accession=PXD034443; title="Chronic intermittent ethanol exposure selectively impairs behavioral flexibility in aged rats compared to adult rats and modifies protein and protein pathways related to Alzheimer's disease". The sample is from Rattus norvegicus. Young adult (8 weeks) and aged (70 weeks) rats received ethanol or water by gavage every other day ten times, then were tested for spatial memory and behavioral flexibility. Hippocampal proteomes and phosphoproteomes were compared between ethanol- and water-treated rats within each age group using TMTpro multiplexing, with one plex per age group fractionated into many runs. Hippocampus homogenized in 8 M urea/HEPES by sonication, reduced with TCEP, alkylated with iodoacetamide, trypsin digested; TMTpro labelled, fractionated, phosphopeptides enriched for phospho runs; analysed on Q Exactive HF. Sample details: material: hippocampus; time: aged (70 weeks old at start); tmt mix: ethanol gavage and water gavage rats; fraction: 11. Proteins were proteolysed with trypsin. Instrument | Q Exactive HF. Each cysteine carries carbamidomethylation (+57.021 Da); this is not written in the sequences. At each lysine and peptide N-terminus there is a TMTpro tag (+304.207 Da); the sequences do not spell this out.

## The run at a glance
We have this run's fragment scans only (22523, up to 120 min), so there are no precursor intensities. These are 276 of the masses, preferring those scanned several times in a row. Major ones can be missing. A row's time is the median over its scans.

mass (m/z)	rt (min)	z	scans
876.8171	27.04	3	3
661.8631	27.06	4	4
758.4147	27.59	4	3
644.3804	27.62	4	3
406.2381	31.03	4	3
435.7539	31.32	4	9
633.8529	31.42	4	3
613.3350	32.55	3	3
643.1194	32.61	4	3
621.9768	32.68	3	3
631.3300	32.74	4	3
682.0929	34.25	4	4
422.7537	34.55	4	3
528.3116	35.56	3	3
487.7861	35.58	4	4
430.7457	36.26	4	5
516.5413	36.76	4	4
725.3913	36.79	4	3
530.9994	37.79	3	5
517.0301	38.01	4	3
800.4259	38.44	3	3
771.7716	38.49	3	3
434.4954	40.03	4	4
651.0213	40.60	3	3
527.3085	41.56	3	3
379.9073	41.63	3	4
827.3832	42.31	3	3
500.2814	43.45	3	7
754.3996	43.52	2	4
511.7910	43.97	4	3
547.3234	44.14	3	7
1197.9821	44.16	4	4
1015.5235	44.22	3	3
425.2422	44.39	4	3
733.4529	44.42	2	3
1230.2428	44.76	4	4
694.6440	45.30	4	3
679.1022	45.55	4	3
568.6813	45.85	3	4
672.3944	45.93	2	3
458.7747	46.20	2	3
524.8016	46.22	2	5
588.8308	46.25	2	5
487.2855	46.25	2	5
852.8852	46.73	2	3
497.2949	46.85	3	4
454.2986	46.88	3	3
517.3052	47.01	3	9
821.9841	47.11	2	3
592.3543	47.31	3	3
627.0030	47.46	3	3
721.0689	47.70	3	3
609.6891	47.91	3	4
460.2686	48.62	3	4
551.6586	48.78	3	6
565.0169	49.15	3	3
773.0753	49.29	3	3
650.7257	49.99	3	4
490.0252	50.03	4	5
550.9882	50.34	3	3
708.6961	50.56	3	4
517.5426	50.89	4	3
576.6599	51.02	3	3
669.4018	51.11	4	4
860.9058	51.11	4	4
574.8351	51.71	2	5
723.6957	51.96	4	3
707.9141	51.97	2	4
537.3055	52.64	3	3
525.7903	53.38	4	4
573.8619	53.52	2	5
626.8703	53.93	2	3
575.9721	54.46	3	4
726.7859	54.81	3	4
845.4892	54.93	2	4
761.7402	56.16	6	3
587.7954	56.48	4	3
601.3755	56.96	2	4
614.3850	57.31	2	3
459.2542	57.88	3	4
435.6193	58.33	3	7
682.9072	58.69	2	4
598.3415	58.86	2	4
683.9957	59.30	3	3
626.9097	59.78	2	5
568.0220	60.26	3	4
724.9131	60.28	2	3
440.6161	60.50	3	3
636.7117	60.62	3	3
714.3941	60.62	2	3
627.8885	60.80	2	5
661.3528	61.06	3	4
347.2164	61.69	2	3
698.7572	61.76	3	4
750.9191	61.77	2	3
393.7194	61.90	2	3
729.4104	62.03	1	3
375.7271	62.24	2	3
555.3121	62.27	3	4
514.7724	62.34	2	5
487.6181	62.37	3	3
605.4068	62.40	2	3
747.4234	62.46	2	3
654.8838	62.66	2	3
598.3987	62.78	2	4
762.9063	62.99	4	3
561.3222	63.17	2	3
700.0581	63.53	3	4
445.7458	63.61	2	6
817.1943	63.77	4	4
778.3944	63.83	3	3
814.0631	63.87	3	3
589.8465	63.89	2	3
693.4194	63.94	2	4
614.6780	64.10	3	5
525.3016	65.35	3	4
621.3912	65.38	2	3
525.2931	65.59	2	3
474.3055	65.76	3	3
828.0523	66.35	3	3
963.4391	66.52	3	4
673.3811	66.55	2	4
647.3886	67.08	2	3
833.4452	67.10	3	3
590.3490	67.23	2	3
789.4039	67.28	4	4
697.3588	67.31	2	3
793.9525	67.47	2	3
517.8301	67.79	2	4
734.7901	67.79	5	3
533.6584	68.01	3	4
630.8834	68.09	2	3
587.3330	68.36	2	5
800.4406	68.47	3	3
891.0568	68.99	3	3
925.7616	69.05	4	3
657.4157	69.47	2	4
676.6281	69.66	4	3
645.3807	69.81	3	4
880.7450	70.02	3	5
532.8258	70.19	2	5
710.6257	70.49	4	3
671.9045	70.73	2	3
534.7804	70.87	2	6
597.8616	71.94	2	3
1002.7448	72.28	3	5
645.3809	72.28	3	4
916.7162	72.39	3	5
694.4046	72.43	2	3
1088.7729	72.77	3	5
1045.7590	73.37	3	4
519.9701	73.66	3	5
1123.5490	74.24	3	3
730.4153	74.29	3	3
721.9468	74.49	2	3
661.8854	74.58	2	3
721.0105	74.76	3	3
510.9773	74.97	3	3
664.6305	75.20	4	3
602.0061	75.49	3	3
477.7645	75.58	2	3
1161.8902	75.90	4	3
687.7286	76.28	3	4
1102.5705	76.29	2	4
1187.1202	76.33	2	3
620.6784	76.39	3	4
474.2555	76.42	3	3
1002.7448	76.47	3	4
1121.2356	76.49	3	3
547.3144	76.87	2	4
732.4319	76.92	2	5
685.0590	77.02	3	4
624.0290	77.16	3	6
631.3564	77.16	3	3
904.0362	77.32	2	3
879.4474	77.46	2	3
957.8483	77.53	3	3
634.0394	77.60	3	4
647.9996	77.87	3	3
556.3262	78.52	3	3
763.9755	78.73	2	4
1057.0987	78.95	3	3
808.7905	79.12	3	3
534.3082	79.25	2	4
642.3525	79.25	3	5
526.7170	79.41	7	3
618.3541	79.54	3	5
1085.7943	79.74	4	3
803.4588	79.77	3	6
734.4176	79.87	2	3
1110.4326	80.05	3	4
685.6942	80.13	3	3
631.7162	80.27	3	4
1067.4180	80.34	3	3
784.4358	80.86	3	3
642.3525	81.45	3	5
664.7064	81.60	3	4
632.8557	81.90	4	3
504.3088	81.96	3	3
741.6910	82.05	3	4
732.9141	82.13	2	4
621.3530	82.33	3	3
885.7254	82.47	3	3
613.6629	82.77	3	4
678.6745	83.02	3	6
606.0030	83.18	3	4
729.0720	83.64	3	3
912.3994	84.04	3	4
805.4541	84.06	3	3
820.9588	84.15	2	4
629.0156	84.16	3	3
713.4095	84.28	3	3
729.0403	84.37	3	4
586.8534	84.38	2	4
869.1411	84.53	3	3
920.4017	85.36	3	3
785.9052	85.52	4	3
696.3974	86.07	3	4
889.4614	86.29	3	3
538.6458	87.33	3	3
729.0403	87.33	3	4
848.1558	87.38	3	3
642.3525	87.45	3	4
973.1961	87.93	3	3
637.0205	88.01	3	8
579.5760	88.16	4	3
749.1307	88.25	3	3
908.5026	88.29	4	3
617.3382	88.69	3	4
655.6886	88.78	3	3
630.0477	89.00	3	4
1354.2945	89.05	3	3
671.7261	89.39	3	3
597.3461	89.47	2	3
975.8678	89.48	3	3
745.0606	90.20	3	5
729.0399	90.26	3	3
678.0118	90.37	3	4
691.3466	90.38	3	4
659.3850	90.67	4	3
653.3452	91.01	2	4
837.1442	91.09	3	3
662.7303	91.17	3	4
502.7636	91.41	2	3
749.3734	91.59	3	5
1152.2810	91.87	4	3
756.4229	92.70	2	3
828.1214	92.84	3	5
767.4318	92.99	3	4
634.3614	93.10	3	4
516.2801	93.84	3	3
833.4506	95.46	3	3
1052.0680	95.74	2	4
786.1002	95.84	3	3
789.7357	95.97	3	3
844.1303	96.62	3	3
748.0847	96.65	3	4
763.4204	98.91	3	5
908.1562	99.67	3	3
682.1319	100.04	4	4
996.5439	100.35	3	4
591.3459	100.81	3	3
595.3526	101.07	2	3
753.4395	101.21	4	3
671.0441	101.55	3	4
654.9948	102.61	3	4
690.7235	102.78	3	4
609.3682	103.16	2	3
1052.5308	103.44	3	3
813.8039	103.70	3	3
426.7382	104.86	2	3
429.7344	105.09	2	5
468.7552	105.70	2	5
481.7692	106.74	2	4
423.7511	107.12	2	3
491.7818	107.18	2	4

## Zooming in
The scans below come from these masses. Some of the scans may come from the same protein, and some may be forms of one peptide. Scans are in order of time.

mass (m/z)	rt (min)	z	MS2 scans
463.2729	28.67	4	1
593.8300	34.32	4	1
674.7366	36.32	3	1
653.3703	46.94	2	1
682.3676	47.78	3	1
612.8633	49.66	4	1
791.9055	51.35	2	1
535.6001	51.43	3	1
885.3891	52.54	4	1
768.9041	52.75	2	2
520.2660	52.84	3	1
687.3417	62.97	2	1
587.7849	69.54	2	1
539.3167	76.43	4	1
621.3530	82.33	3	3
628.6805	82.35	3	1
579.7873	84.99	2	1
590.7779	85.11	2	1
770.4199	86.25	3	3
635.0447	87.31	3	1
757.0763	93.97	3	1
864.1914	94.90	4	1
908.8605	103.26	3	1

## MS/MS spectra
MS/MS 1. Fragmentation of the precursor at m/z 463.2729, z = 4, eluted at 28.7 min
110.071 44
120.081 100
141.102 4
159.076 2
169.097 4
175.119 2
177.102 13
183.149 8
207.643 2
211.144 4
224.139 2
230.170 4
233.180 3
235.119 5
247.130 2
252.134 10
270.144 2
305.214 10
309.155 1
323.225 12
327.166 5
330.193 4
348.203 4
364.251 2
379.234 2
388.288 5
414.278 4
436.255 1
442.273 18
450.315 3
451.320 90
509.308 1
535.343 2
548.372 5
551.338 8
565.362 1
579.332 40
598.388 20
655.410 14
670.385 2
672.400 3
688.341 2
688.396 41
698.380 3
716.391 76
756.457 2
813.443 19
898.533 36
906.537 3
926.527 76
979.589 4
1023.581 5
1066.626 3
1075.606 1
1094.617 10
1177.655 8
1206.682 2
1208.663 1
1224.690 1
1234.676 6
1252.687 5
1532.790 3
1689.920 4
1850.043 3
Putative peptide: HHHPLPATGFK (99%)
Fragment assignments:
y1+: 451.320
y2+: 598.388
y3+: 655.410
y4+: 756.457
b1+: 442.273
b2+: 579.332
b3+: 716.391
b4+: 813.443
b5+: 926.527
b6+: 1023.581
b7+: 1094.617
b9+: 1252.687
y6-H2O+: 906.537
b3-H2O+: 698.380
b8-H2O+: 1177.655
b9-H2O+: 1234.676
a1+: 414.278
a2+: 551.338
a3+: 688.396
a5+: 898.533
a7+: 1066.626
a9+: 1224.690
internal PA-CO: 141.102
internal TG: 159.076
internal PA: 169.097
internal PL-CO: 183.149
internal PL: 211.144
internal HP: 235.119
internal PAT-H2O: 252.134
internal PAT: 270.144
internal PATG: 327.166
internal HPL: 348.203
internal PLPA: 379.234
H immonium: 110.071
F immonium: 120.081
tag ion: 305.214

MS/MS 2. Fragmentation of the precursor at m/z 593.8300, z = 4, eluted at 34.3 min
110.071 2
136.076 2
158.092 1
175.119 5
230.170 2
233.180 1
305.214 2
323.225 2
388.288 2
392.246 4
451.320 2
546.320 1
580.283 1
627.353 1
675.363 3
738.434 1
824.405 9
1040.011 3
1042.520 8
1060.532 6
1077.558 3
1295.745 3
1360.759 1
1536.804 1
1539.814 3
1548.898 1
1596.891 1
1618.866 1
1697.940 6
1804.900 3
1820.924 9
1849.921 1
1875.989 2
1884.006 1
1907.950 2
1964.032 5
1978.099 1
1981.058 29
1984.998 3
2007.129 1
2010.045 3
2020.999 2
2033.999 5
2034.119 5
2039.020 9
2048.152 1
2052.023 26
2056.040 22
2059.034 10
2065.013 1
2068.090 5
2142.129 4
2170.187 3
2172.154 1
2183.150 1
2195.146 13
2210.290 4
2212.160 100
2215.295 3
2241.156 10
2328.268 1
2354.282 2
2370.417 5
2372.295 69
Putative peptide: SPGETSKPRPFAGGGYR (99%)
Fragment assignments:
y1+: 175.119
y6+: 580.283
y8+: 824.405
y10+: 1077.558
y12+: 1596.891
y13+: 1697.940
y15+: 1884.006
y16+: 1981.058
b1+: 392.246
b3+: 546.320
b4+: 675.363
b7+: 1295.745
b9+: 1548.898
b14+: 1978.099
y1-NH3+: 158.092
y10-NH3+: 1060.532
y16-NH3+: 1964.032
prec+: 2372.295
Y immonium: 136.076
tag ion: 305.214

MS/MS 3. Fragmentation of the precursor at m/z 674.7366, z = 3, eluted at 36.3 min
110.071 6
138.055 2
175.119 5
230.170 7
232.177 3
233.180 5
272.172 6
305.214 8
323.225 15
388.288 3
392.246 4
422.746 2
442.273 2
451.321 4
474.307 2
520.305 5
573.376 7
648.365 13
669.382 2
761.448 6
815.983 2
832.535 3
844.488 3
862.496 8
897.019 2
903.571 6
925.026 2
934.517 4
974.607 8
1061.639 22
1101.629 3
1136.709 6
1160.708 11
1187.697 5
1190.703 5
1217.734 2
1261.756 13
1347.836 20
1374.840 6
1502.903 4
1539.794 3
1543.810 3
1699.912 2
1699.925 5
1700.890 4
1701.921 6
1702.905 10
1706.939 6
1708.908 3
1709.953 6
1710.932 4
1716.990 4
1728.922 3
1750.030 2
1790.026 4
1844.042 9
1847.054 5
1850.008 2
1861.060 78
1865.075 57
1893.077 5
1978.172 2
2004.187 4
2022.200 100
Putative peptide: SQQLTVSAAQKPR (90%)
Fragment assignments:
y1+: 175.119
y2+: 272.172
y4+: 832.535
y5+: 903.571
y6+: 974.607
y7+: 1061.639
y8+: 1160.708
y9+: 1261.756
y10+: 1374.840
y11+: 1502.903
y12++: 815.983
b1+: 392.246
b2+: 520.305
b3+: 648.365
b4+: 761.448
b5+: 862.496
b5-H2O+: 844.488
b8-H2O+: 1101.629
prec+: 2022.200
tag ion: 305.214

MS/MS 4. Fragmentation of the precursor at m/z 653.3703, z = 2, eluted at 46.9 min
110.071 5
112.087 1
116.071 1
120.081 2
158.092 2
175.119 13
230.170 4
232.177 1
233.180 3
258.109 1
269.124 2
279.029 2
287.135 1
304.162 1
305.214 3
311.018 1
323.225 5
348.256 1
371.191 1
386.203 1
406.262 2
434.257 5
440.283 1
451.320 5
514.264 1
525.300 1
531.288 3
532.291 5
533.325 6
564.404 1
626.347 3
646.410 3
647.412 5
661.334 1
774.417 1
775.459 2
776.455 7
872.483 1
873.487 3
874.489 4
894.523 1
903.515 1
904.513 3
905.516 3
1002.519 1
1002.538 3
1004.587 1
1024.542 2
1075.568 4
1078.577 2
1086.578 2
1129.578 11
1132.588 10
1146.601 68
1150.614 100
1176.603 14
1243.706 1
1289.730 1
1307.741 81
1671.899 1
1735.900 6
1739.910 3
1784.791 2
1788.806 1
Putative peptide: EVLEQVER (90%)
Fragment assignments:
y1+: 175.119
y2+: 304.162
y4+: 531.288
y7+: 872.483
b1+: 434.257
b2+: 533.325
b3+: 646.410
b4+: 775.459
b5+: 903.515
y1-NH3+: 158.092
y2-NH3+: 287.135
y3-NH3+: 386.203
y4-NH3+: 514.264
a1+: 406.262
R-NH3 immonium: 112.087
tag ion: 305.214

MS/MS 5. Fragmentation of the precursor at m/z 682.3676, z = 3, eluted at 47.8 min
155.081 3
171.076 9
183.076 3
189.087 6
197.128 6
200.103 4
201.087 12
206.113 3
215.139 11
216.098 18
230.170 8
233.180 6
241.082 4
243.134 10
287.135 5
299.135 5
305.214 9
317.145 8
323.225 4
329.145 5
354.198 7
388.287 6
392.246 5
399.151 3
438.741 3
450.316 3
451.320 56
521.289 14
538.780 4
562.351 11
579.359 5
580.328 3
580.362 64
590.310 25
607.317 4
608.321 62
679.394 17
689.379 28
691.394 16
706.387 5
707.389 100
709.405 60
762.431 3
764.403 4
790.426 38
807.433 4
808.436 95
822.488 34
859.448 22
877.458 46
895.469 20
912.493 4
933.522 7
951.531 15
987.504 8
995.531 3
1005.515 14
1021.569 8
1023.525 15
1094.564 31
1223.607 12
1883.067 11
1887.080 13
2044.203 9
Putative peptide: SESVTSQAELEEK (99%)
Fragment assignments:
y1+: 451.320
y2+: 580.362
y3+: 709.405
y4+: 822.488
y5+: 951.531
b1+: 392.246
b2+: 521.289
b3+: 608.321
b4+: 707.389
b5+: 808.436
b6+: 895.469
b7+: 1023.525
b8+: 1094.564
b9+: 1223.607
y2-H2O+: 562.351
y3-H2O+: 691.394
y5-H2O+: 933.522
b3-H2O+: 590.310
b4-H2O+: 689.379
b5-H2O+: 790.426
b6-H2O+: 877.458
b7-H2O+: 1005.515
a3+: 580.328
a4+: 679.394
a7+: 995.531
internal TS-H2O: 171.076
internal AE-H2O: 183.076
internal TS: 189.087
internal QA: 200.103
internal AE: 201.087
internal EL-CO: 215.139
internal SQ: 216.098
internal EL: 243.134
internal SQA: 287.135
internal TSQ-H2O: 299.135
internal TSQ: 317.145
internal QAE: 329.145
tag ion: 305.214

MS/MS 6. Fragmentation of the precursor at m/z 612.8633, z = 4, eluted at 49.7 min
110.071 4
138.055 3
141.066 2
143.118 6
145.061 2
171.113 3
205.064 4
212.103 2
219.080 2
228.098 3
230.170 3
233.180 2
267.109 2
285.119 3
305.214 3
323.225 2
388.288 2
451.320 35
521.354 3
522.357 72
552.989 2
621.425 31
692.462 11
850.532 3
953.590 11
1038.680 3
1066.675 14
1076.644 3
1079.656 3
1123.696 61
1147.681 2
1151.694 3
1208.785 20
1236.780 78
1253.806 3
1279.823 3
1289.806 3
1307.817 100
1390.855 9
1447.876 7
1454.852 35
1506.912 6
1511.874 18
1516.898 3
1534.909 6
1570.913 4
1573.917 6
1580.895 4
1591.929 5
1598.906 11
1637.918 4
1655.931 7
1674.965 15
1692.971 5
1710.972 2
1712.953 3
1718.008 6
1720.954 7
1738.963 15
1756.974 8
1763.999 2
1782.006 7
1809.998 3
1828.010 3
Putative peptide: KSEIGIAM[Oxidation]GSGTAVAK (99%)
Fragment assignments:
y1+: 451.320
y2+: 522.357
y3+: 621.425
y4+: 692.462
y6+: 850.532
b3+: 953.590
b4+: 1066.675
b5+: 1123.696
b6+: 1236.780
b7+: 1307.817
b8+: 1454.852
b9+: 1511.874
b10+: 1598.906
b11+: 1655.931
b12+: 1756.974
b13+: 1828.010
b7-H2O+: 1289.806
b8-CH4SO+: 1390.855
b9-CH4SO+: 1447.876
b10-CH4SO+: 1534.909
b10-H2O+: 1580.895
b11-CH4SO+: 1591.929
b11-H2O+: 1637.918
b12-CH4SO+: 1692.971
b12-H2O+: 1738.963
b13-H2O+: 1809.998
a4+: 1038.680
a6+: 1208.785
a7+: 1279.823
a10+: 1570.913
internal IG-CO: 143.118
internal GS: 145.061
internal IG: 171.113
internal M[Oxidation]G: 205.064
internal AM[Oxidation]: 219.080
tag ion: 305.214

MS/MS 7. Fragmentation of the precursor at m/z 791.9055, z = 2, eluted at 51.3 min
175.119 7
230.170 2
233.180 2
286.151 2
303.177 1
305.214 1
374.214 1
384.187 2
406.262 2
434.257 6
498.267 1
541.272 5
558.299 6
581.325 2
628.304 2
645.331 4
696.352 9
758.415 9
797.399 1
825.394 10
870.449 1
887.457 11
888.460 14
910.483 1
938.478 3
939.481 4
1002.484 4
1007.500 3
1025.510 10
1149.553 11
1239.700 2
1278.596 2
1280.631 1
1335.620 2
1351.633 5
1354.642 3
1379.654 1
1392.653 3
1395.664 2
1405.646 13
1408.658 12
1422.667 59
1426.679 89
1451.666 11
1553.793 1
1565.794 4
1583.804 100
Putative peptide: EFDELSPSAQR (99%)
Fragment assignments:
y1+: 175.119
y2+: 303.177
y3+: 374.214
y5+: 558.299
y6+: 645.331
y7+: 758.415
y8+: 887.457
y9+: 1002.484
y10+: 1149.553
b1+: 434.257
b2+: 581.325
b3+: 696.352
b4+: 825.394
b5+: 938.478
b6+: 1025.510
b9+: 1280.631
y2-NH3+: 286.151
y5-NH3+: 541.272
y6-NH3+: 628.304
b6-H2O+: 1007.500
a1+: 406.262
a4+: 797.399
a5+: 910.483
internal PSAQ: 384.187
tag ion: 305.214

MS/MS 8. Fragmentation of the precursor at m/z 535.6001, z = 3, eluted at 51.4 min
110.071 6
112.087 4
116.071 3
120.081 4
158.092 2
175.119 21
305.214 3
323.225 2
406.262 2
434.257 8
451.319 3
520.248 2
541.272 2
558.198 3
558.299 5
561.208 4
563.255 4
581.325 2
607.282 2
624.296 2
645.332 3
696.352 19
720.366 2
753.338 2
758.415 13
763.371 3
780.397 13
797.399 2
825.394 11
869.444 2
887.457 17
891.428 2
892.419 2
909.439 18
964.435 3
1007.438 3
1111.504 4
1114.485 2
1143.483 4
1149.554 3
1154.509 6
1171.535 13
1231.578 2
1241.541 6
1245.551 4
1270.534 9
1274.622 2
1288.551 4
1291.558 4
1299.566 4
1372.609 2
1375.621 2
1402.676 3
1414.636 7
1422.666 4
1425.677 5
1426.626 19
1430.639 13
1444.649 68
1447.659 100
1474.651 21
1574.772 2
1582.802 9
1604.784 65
Relative to scan 7, this peptide measures about 21.98 Da heavier. Recurring here: that scan's b1+, b2+, b3+, y1+, y5+, y6+ and y7+. Moved by the same mass: scan 7's y8+ to 909.439, y10+ to 1171.535.
Putative peptide: EFDELSPSAQR + a sodium ion in place of a proton (+21.982 Da) (site open) (90%)
Fragment assignments:
y1+: 175.119
y5+: 558.299
y6+: 645.332
y7+: 758.415
y8+: 909.439
y10+: 1171.535
b1+: 434.257
b2+: 581.325
b3+: 696.352
b8+: 1231.578
y1-NH3+: 158.092
y5-NH3+: 541.272
y8-H2O+: 891.428
y8-NH3+: 892.419
y9-NH3+: 1007.438
y10-NH3+: 1154.509
a1+: 406.262
prec+: 1604.784
R-NH3 immonium: 112.087
F immonium: 120.081
tag ion: 305.214

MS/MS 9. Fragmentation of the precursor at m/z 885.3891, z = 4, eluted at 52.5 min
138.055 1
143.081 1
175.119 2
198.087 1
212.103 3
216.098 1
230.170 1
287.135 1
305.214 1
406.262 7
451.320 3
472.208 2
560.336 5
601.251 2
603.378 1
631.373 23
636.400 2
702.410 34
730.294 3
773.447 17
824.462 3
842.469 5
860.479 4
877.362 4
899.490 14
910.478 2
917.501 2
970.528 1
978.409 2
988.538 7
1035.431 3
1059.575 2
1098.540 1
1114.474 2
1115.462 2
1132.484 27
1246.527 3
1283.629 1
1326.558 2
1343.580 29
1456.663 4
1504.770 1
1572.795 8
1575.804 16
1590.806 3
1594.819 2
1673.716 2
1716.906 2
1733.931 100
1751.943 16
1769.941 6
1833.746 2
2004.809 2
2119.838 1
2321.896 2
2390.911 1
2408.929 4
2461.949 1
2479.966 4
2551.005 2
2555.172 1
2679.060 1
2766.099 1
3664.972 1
Putative peptide: TPGAAASGAAASSN[Deamidated]DGNCGCLPNPGTFEECHR (95%)
Fragment assignments:
y1+: 175.119
y3+: 472.208
y4+: 601.251
y5+: 730.294
y6+: 877.362
y7+: 978.409
y8+: 1035.431
y9+: 1132.484
y10+: 1246.527
y11+: 1343.580
y12+: 1456.663
y14+: 1673.716
y15+: 1833.746
y17+: 2004.809
y18+: 2119.838
y20+: 2321.896
y21+: 2408.929
y22+: 2479.966
y23+: 2551.005
y25+: 2679.060
y26+: 2766.099
b1+: 406.262
b3+: 560.336
b4+: 631.373
b5+: 702.410
b6+: 773.447
b7+: 860.479
b8+: 917.501
b9+: 988.538
b10+: 1059.575
y9-H2O+: 1114.474
y9-NH3+: 1115.462
y11-NH3+: 1326.558
y21-H2O+: 2390.911
y22-H2O+: 2461.949
b7-H2O+: 842.469
b8-H2O+: 899.490
b9-H2O+: 970.528
a4+: 603.378
internal AA: 143.081
internal ASG-H2O: 198.087
internal PN: 212.103
internal ASG: 216.098
internal AASG: 287.135
tag ion: 305.214

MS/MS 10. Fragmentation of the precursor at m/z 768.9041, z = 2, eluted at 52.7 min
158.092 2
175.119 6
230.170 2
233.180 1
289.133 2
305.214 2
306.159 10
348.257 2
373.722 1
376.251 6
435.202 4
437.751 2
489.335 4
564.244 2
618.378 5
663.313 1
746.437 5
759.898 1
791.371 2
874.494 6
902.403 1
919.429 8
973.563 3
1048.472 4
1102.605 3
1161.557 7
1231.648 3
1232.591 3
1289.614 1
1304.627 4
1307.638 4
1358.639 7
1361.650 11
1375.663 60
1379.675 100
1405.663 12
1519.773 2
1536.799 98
Putative peptide: ALEQQVEEMR (99%)
Fragment assignments:
y1+: 175.119
y2+: 306.159
y3+: 435.202
y4+: 564.244
y5+: 663.313
y6+: 791.371
y7+: 919.429
y8+: 1048.472
y9+: 1161.557
b1+: 376.251
b2+: 489.335
b3+: 618.378
b4+: 746.437
b5+: 874.494
b6+: 973.563
b7+: 1102.605
b8+: 1231.648
y1-NH3+: 158.092
y2-NH3+: 289.133
y7-NH3+: 902.403
a1+: 348.257
prec-H2O++: 759.898
prec+: 1536.799
tag ion: 305.214

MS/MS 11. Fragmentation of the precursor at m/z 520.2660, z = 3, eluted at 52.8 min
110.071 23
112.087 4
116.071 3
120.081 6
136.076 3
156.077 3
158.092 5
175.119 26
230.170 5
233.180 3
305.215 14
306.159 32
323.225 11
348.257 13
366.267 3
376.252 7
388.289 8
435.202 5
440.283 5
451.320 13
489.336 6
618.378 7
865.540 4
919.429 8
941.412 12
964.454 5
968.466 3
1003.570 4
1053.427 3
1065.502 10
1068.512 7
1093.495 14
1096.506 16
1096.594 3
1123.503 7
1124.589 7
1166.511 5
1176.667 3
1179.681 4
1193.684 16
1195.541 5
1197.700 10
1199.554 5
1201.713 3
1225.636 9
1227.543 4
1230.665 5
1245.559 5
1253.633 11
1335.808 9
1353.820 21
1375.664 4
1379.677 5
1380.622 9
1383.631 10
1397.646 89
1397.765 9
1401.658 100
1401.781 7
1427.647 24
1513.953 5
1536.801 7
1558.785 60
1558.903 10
Against scan 10, the neutral mass is about 21.98 Da heavier. Recurring here: scan 10's b1+, b2+, y1+, y2+, y3+ and y7+. Moved by the same mass: that scan's b7+ to 1124.589, b8+ to 1253.633.
Putative peptide: ALEQQVEEMR with a sodium ion in place of a proton (+21.982 Da); the site is not settled (90%)
Fragment assignments:
y1+: 175.119
y2+: 306.159
y3+: 435.202
y7+: 919.429
b1+: 376.252
b2+: 489.336
b7+: 1124.589
b8+: 1253.633
y1-NH3+: 158.092
y8-NH3+: 1053.427
y9-NH3+: 1166.511
a1+: 348.257
a7+: 1096.594
a8+: 1225.636
prec+: 1558.785
R-NH3 immonium: 112.087
tag ion: 305.215

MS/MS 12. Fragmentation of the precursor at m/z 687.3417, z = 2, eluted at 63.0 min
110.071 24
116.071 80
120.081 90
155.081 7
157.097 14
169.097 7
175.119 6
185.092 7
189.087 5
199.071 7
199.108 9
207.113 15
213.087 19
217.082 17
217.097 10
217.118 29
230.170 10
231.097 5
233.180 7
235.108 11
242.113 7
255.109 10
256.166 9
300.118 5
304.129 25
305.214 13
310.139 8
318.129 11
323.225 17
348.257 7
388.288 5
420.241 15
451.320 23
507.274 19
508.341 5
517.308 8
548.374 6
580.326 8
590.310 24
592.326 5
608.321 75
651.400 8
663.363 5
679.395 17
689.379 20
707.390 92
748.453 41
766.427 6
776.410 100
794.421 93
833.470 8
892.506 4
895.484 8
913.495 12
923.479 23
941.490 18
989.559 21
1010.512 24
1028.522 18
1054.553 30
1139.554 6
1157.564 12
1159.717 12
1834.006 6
Putative peptide: DSTVSFSETP (99%)
Fragment assignments:
y1+: 116.071
y2+: 217.118
b1+: 420.241
b2+: 507.274
b3+: 608.321
b4+: 707.390
b5+: 794.421
b6+: 941.490
b7+: 1028.522
b8+: 1157.564
y2-H2O+: 199.108
b3-H2O+: 590.310
b4-H2O+: 689.379
b5-H2O+: 776.410
b6-H2O+: 923.479
b7-H2O+: 1010.512
b8-H2O+: 1139.554
a3+: 580.326
a4+: 679.395
a5+: 766.427
a6+: 913.495
internal ST: 189.087
internal SE-H2O: 199.071
internal SF-CO: 207.113
internal ET-H2O: 213.087
internal SE: 217.082
internal SF-H2O: 217.097
internal ET: 231.097
internal SF: 235.108
internal SET-H2O: 300.118
internal SET: 318.129
F immonium: 120.081
tag ion: 305.214

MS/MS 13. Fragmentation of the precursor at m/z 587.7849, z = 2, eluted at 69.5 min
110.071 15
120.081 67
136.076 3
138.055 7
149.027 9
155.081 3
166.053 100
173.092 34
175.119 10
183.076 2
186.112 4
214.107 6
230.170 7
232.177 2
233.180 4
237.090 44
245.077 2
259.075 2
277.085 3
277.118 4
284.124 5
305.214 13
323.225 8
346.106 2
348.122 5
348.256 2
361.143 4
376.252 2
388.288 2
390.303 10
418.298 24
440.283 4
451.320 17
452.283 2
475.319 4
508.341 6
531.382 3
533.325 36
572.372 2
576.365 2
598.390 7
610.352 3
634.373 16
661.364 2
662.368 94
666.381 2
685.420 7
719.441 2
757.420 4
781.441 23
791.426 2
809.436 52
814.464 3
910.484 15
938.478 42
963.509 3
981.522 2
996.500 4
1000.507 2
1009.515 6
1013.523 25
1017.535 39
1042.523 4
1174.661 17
Putative peptide: IDEFEAM[Oxidation] (99%)
Fragment assignments:
y1+: 166.053
y2+: 237.090
b1+: 418.298
b2+: 533.325
b3+: 662.368
b4+: 809.436
b5+: 938.478
b6+: 1009.515
y2-CH4SO+: 173.092
y3-H2O+: 348.122
b4-H2O+: 791.426
a1+: 390.303
a3+: 634.373
a4+: 781.441
a5+: 910.484
a6+: 981.522
internal DE: 245.077
internal EF: 277.118
F immonium: 120.081
tag ion: 305.214

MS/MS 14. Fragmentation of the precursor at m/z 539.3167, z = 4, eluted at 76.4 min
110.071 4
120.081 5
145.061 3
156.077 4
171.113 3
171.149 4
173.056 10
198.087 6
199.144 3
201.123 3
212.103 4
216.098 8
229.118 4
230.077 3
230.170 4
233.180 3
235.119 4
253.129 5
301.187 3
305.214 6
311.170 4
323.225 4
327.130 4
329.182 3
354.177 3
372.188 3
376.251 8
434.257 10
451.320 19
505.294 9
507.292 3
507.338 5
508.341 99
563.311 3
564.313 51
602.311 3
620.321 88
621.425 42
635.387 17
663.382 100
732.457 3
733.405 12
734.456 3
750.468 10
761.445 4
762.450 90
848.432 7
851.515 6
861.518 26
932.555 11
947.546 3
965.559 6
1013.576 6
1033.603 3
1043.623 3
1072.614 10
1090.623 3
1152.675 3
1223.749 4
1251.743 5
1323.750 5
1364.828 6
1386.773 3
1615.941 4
Putative peptide: AMGVVVATGVNTEIGK (99%)
Fragment assignments:
y1+: 451.320
y2+: 508.341
y3+: 621.425
y4+: 750.468
y5+: 851.515
y6+: 965.559
b1+: 376.251
b2+: 507.292
b3+: 564.313
b4+: 663.382
b5+: 762.450
b6+: 861.518
b7+: 932.555
b8+: 1033.603
b9+: 1090.623
y4-H2O+: 732.457
y6-H2O+: 947.546
b9-H2O+: 1072.614
b12-H2O+: 1386.773
a4+: 635.387
a5+: 734.456
internal VA: 171.113
internal VV-CO: 171.149
internal NT-H2O: 198.087
internal VV: 199.144
internal NT: 216.098
internal VATG: 329.182
internal TGVN: 372.188
tag ion: 305.214

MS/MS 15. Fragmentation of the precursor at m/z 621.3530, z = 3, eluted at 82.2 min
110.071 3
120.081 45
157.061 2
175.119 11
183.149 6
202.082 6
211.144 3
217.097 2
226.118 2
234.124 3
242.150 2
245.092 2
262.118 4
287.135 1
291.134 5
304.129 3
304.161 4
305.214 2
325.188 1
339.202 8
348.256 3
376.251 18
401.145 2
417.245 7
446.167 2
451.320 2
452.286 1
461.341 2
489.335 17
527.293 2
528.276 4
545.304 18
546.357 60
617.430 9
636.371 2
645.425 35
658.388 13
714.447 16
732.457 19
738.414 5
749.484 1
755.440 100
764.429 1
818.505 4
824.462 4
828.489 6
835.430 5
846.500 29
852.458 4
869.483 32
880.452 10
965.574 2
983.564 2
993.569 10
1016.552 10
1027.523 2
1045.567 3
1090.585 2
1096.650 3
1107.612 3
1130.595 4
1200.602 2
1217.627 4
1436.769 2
Putative peptide: AIGVSNFNPLQIER (99%)
Fragment assignments:
y1+: 175.119
y2+: 304.161
y3+: 417.245
y4+: 545.304
y5+: 658.388
y6+: 755.440
y7+: 869.483
y8+: 1016.552
y9+: 1130.595
y10+: 1217.627
b1+: 376.251
b2+: 489.335
b3+: 546.357
b4+: 645.425
b5+: 732.457
b6+: 846.500
b7+: 993.569
b8+: 1107.612
y2-NH3+: 287.135
y4-H2O+: 527.293
y4-NH3+: 528.276
y6-NH3+: 738.414
y7-NH3+: 852.458
y10-NH3+: 1200.602
b5-H2O+: 714.447
b6-H2O+: 828.489
b8-NH3+: 1090.585
a1+: 348.256
a2+: 461.341
a4+: 617.430
a6+: 818.505
a7+: 965.574
internal PL-CO: 183.149
internal SN: 202.082
internal PL: 211.144
internal NF-CO: 234.124
internal LQ: 242.150
internal NF: 262.118
internal NPL: 325.188
internal PLQ: 339.202
internal PLQI: 452.286
F immonium: 120.081
tag ion: 305.214

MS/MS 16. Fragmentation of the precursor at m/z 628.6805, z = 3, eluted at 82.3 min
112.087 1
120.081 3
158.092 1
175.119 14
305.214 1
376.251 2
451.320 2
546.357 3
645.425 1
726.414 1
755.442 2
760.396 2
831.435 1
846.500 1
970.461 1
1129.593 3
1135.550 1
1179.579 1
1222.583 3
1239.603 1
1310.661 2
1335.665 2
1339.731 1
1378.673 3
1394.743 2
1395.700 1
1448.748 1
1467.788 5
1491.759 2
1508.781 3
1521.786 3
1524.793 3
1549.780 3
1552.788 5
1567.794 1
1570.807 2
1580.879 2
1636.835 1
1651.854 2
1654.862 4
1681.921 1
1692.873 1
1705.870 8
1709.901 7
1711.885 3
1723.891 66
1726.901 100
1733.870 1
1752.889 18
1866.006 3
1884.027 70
Putative peptide: unidentified

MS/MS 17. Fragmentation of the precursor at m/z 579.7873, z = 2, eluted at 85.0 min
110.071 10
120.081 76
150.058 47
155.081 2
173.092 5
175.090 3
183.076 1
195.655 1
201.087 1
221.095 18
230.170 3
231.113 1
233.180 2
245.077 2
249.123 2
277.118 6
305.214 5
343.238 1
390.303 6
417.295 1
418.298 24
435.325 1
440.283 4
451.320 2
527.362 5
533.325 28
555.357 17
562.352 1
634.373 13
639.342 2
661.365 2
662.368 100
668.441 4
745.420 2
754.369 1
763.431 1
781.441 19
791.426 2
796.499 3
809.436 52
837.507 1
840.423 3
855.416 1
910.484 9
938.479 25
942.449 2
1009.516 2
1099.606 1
Compared with scan 13, this peptide measures about 16.00 Da lighter. Shared peaks include scan 13's b1+, b2+, b3+, b4+, b5+ and b6+. Shifted by that mass: scan 13's y1+ to 150.058, y2+ to 221.095.
Putative peptide: IDEFEAM (99%)
Fragment assignments:
y1+: 150.058
y2+: 221.095
b1+: 418.298
b2+: 533.325
b3+: 662.368
b4+: 809.436
b5+: 938.479
b6+: 1009.516
b4-H2O+: 791.426
a1+: 390.303
a3+: 634.373
a4+: 781.441
a5+: 910.484
internal EA-CO: 173.092
internal EA-H2O: 183.076
internal EA: 201.087
internal DE: 245.077
internal EF-CO: 249.123
internal EF: 277.118
F immonium: 120.081
tag ion: 305.214

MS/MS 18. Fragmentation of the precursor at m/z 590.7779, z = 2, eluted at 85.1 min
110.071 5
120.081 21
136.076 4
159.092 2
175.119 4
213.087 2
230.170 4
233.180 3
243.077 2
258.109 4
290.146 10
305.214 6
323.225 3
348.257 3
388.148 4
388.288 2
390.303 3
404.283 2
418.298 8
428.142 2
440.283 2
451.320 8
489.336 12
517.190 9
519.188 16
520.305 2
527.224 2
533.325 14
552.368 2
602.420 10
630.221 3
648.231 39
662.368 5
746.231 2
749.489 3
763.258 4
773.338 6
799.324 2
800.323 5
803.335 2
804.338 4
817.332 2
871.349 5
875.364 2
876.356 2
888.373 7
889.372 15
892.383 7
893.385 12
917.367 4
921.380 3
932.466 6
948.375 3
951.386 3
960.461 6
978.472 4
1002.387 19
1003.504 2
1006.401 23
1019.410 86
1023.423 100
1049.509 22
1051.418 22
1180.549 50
Compared with scan 17, the neutral mass is about 21.98 Da heavier. The peaks in common include scan 17's b1+, b2+ and b3+. Moved by the same mass: that scan's b5+ to 960.461.
Putative peptide: IDEFEAM and a sodium ion in place of a proton (+21.982 Da), position not fixed by the fragments (90%)
Fragment assignments:
y4+: 519.188
y5+: 648.231
y6+: 763.258
b1+: 418.298
b2+: 533.325
b3+: 662.368
b5+: 960.461
y5-H2O+: 630.221
a1+: 390.303
a5+: 932.466
prec+: 1180.549
F immonium: 120.081
tag ion: 305.214

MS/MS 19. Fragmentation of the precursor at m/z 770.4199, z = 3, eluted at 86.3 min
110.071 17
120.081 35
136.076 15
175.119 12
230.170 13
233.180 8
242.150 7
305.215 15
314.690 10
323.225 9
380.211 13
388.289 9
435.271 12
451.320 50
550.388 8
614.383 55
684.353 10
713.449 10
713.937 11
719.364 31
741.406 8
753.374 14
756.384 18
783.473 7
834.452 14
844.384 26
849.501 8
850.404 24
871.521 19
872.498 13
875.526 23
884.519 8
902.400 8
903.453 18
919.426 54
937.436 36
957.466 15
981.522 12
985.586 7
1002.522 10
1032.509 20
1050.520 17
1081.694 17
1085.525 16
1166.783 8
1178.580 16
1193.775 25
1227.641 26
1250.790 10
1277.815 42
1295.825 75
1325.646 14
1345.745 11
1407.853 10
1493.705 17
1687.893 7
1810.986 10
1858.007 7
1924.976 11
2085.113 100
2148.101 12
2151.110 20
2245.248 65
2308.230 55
Putative peptide: DAGGNMSIQFLGTVYK (99%)
Fragment assignments:
y1+: 451.320
y2+: 614.383
y3+: 713.449
y5+: 871.521
b5+: 719.364
b6+: 850.404
b7+: 937.436
b8+: 1050.520
b9+: 1178.580
b10+: 1325.646
y12-NH3+: 1687.893
b7-H2O+: 919.426
b8-H2O+: 1032.509
F immonium: 120.081
Y immonium: 136.076
tag ion: 305.215
Probable second peptide in the scan: NSSYFVEWIPNNVK (3+), giving y2+ 550.388, b4+ 756.384, y5+ 875.526, b5+ 903.453, b6+ 1002.522

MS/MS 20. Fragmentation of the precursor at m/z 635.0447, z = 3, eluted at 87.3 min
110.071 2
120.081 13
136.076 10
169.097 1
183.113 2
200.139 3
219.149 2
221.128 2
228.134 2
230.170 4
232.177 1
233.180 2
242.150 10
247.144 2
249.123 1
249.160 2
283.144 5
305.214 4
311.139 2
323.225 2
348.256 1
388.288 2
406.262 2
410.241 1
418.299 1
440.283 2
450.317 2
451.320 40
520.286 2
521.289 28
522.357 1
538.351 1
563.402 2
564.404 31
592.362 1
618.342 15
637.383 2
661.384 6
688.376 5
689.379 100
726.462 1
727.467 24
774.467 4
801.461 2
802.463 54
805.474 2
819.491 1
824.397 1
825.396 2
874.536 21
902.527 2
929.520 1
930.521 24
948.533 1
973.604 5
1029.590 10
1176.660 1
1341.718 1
Putative peptide: TDPALQVFYIK (99%)
Fragment assignments:
y1+: 451.320
y2+: 564.404
y3+: 727.467
y4+: 874.536
y5+: 973.604
b1+: 406.262
b2+: 521.289
b3+: 618.342
b4+: 689.379
b5+: 802.463
b6+: 930.521
b7+: 1029.590
b8+: 1176.660
a4+: 661.384
a5+: 774.467
a6+: 902.527
internal PA: 169.097
internal QV-CO: 200.139
internal VF-CO: 219.149
internal QV: 228.134
internal LQ: 242.150
internal VF: 247.144
internal FY-CO: 283.144
internal FY: 311.139
internal PALQ: 410.241
F immonium: 120.081
Y immonium: 136.076
tag ion: 305.214

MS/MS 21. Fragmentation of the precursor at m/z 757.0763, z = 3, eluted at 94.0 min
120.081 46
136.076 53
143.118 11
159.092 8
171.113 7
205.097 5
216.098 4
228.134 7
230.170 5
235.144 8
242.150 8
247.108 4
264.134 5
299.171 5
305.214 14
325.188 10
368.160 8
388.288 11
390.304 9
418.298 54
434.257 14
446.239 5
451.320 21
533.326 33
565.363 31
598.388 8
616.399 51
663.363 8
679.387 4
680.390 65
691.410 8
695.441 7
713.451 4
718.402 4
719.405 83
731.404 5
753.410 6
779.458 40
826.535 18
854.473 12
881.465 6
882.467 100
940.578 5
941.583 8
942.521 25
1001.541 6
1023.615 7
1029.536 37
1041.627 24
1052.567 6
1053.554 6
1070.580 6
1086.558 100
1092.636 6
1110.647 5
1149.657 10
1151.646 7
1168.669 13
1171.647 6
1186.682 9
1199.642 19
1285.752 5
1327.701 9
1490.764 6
Putative peptide: EVWYFGLQYVDNK (99%)
Fragment assignments:
y1+: 451.320
y2+: 565.363
y3+: 680.390
y4+: 779.458
y5+: 942.521
y6+: 1070.580
b1+: 434.257
b2+: 533.326
b3+: 719.405
b4+: 882.467
b5+: 1029.536
b6+: 1086.558
b7+: 1199.642
b8+: 1327.701
b9+: 1490.764
y3-NH3+: 663.363
y6-H2O+: 1052.567
y6-NH3+: 1053.554
a3+: 691.410
a4+: 854.473
a5+: 1001.541
a7+: 1171.647
internal GL-CO: 143.118
internal GL: 171.113
internal FG: 205.097
internal LQ: 242.150
internal GLQ: 299.171
internal YFG: 368.160
internal FGLQ: 446.239
F immonium: 120.081
Y immonium: 136.076
W immonium: 159.092
tag ion: 305.214

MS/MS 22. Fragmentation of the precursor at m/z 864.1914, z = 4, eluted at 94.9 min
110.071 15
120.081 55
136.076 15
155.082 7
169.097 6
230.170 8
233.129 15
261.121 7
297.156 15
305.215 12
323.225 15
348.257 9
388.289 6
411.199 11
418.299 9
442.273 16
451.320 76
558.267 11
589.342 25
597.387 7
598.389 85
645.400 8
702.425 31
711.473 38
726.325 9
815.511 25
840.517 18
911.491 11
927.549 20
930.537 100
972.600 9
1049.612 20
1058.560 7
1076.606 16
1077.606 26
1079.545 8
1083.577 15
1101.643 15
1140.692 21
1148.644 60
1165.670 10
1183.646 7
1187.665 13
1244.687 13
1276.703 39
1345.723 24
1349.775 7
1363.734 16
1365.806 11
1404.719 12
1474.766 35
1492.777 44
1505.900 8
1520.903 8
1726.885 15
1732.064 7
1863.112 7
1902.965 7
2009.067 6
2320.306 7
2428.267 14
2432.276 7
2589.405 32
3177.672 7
Putative peptide: HFLLDFAQSEPAQNFCGPYSELFK (99%)
Fragment assignments:
y1+: 451.320
y2+: 598.389
y3+: 711.473
y4+: 840.517
y5+: 927.549
y7+: 1187.665
y8+: 1244.687
y9+: 1404.719
b1+: 442.273
b2+: 589.342
b3+: 702.425
b4+: 815.511
b5+: 930.537
b6+: 1077.606
b7+: 1148.644
b8+: 1276.703
b9+: 1363.734
b10+: 1492.777
b14+: 1902.965
b9-H2O+: 1345.723
b10-H2O+: 1474.766
a6+: 1049.612
internal GP: 155.082
internal PA: 169.097
internal PAQ: 297.156
internal PAQN: 411.199
internal PAQNF: 558.267
H immonium: 110.071
F immonium: 120.081
Y immonium: 136.076
tag ion: 305.215

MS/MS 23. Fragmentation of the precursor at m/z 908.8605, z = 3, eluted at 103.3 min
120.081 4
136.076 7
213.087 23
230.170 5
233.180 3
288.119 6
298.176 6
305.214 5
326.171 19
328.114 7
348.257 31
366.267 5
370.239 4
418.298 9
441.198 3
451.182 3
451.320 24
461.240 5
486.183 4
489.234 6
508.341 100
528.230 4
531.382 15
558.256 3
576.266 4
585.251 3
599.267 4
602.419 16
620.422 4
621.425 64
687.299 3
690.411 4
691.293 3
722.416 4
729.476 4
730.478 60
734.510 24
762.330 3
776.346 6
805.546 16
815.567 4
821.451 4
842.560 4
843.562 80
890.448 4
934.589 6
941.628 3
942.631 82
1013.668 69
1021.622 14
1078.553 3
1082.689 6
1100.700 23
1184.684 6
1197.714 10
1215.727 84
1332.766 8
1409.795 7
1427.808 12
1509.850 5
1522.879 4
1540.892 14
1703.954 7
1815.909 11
Putative peptide: LIAQIVASDPDLYSEAILGK (99%)
Fragment assignments:
y1+: 451.320
y2+: 508.341
y3+: 621.425
y4+: 734.510
y5+: 805.546
y6+: 934.589
y7+: 1021.622
y8+: 1184.684
y11+: 1509.850
b1+: 418.298
b2+: 531.382
b3+: 602.419
b4+: 730.478
b5+: 843.562
b6+: 942.631
b7+: 1013.668
b8+: 1100.700
b9+: 1215.727
b11+: 1427.808
b12+: 1540.892
b13+: 1703.954
b8-H2O+: 1082.689
b9-H2O+: 1197.714
b11-H2O+: 1409.795
b12-H2O+: 1522.879
a5+: 815.567
internal DP: 213.087
internal SEA: 288.119
internal PDL: 326.171
internal DPD: 328.114
internal DPDL: 441.198
internal YSEA: 451.182
internal PDLY: 489.234
internal PDLYS: 576.266
Y immonium: 136.076
tag ion: 305.214

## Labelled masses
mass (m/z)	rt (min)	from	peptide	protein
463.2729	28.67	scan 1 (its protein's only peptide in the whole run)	HHHPLPATGFK	Mepce (rests on one peptide)
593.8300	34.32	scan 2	SPGETSKPRPFAGGGYR	Nsfl1c
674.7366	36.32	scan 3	SQQLTVSAAQKPR	Syngap1
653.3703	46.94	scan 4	EVLEQVER	Yes1 (or a close relative)
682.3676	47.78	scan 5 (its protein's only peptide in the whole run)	SESVTSQAELEEK	Nipa1 (rests on one peptide)
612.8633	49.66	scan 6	KSEIGIAM[Oxidation]GSGTAVAK	Atp2a2
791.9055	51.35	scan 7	EFDELSPSAQR	Atp2a2
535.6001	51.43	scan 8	EFDELSPSAQR with a sodium ion in place of a proton (+21.982 Da); the site is not settled	Atp2a2
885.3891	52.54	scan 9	TPGAAASGAAASSN[Deamidated]DGNCGCLPNPGTFEECHR	Tomm40
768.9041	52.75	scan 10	ALEQQVEEMR	Myh10
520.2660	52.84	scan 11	ALEQQVEEMR with a sodium ion in place of a proton (+21.982 Da); the site is not settled	Myh10
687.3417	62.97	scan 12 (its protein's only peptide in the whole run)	DSTVSFSETP	Fadd (rests on one peptide)
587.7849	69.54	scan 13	IDEFEAM[Oxidation]	Ezr
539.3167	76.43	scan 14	AMGVVVATGVNTEIGK	Atp2a2
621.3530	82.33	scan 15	AIGVSNFNPLQIER	Akr1b1
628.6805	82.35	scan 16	unassigned	-
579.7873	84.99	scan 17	IDEFEAM	Ezr
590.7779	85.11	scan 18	IDEFEAM plus a sodium ion in place of a proton (+21.982 Da), site not determined	Ezr
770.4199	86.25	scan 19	DAGGNMSIQFLGTVYK	Pcca
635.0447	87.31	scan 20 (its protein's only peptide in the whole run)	TDPALQVFYIK	Plxnc1 (rests on one peptide)
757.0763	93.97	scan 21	EVWYFGLQYVDNK	Ezr
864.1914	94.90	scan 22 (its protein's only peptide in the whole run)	HFLLDFAQSEPAQNFCGPYSELFK	Zzef1 (rests on one peptide)
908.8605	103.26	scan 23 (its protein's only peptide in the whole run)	LIAQIVASDPDLYSEAILGK	Yod1 (rests on one peptide)

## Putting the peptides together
- Scans 6, 7, 8 and 14: 3 peptides of Sarcoplasmic/endoplasmic reticulum calcium ATPase 2 (Atp2a2, P11507). These scans cover residues 219-234, 656-666 and 712-727 of its 1043 residues.
- Scans 13, 17, 18 and 21: 2 peptides of Ezrin (Ezr, P31977). These scans cover residues 41-53 and 580-586 of its 586 residues.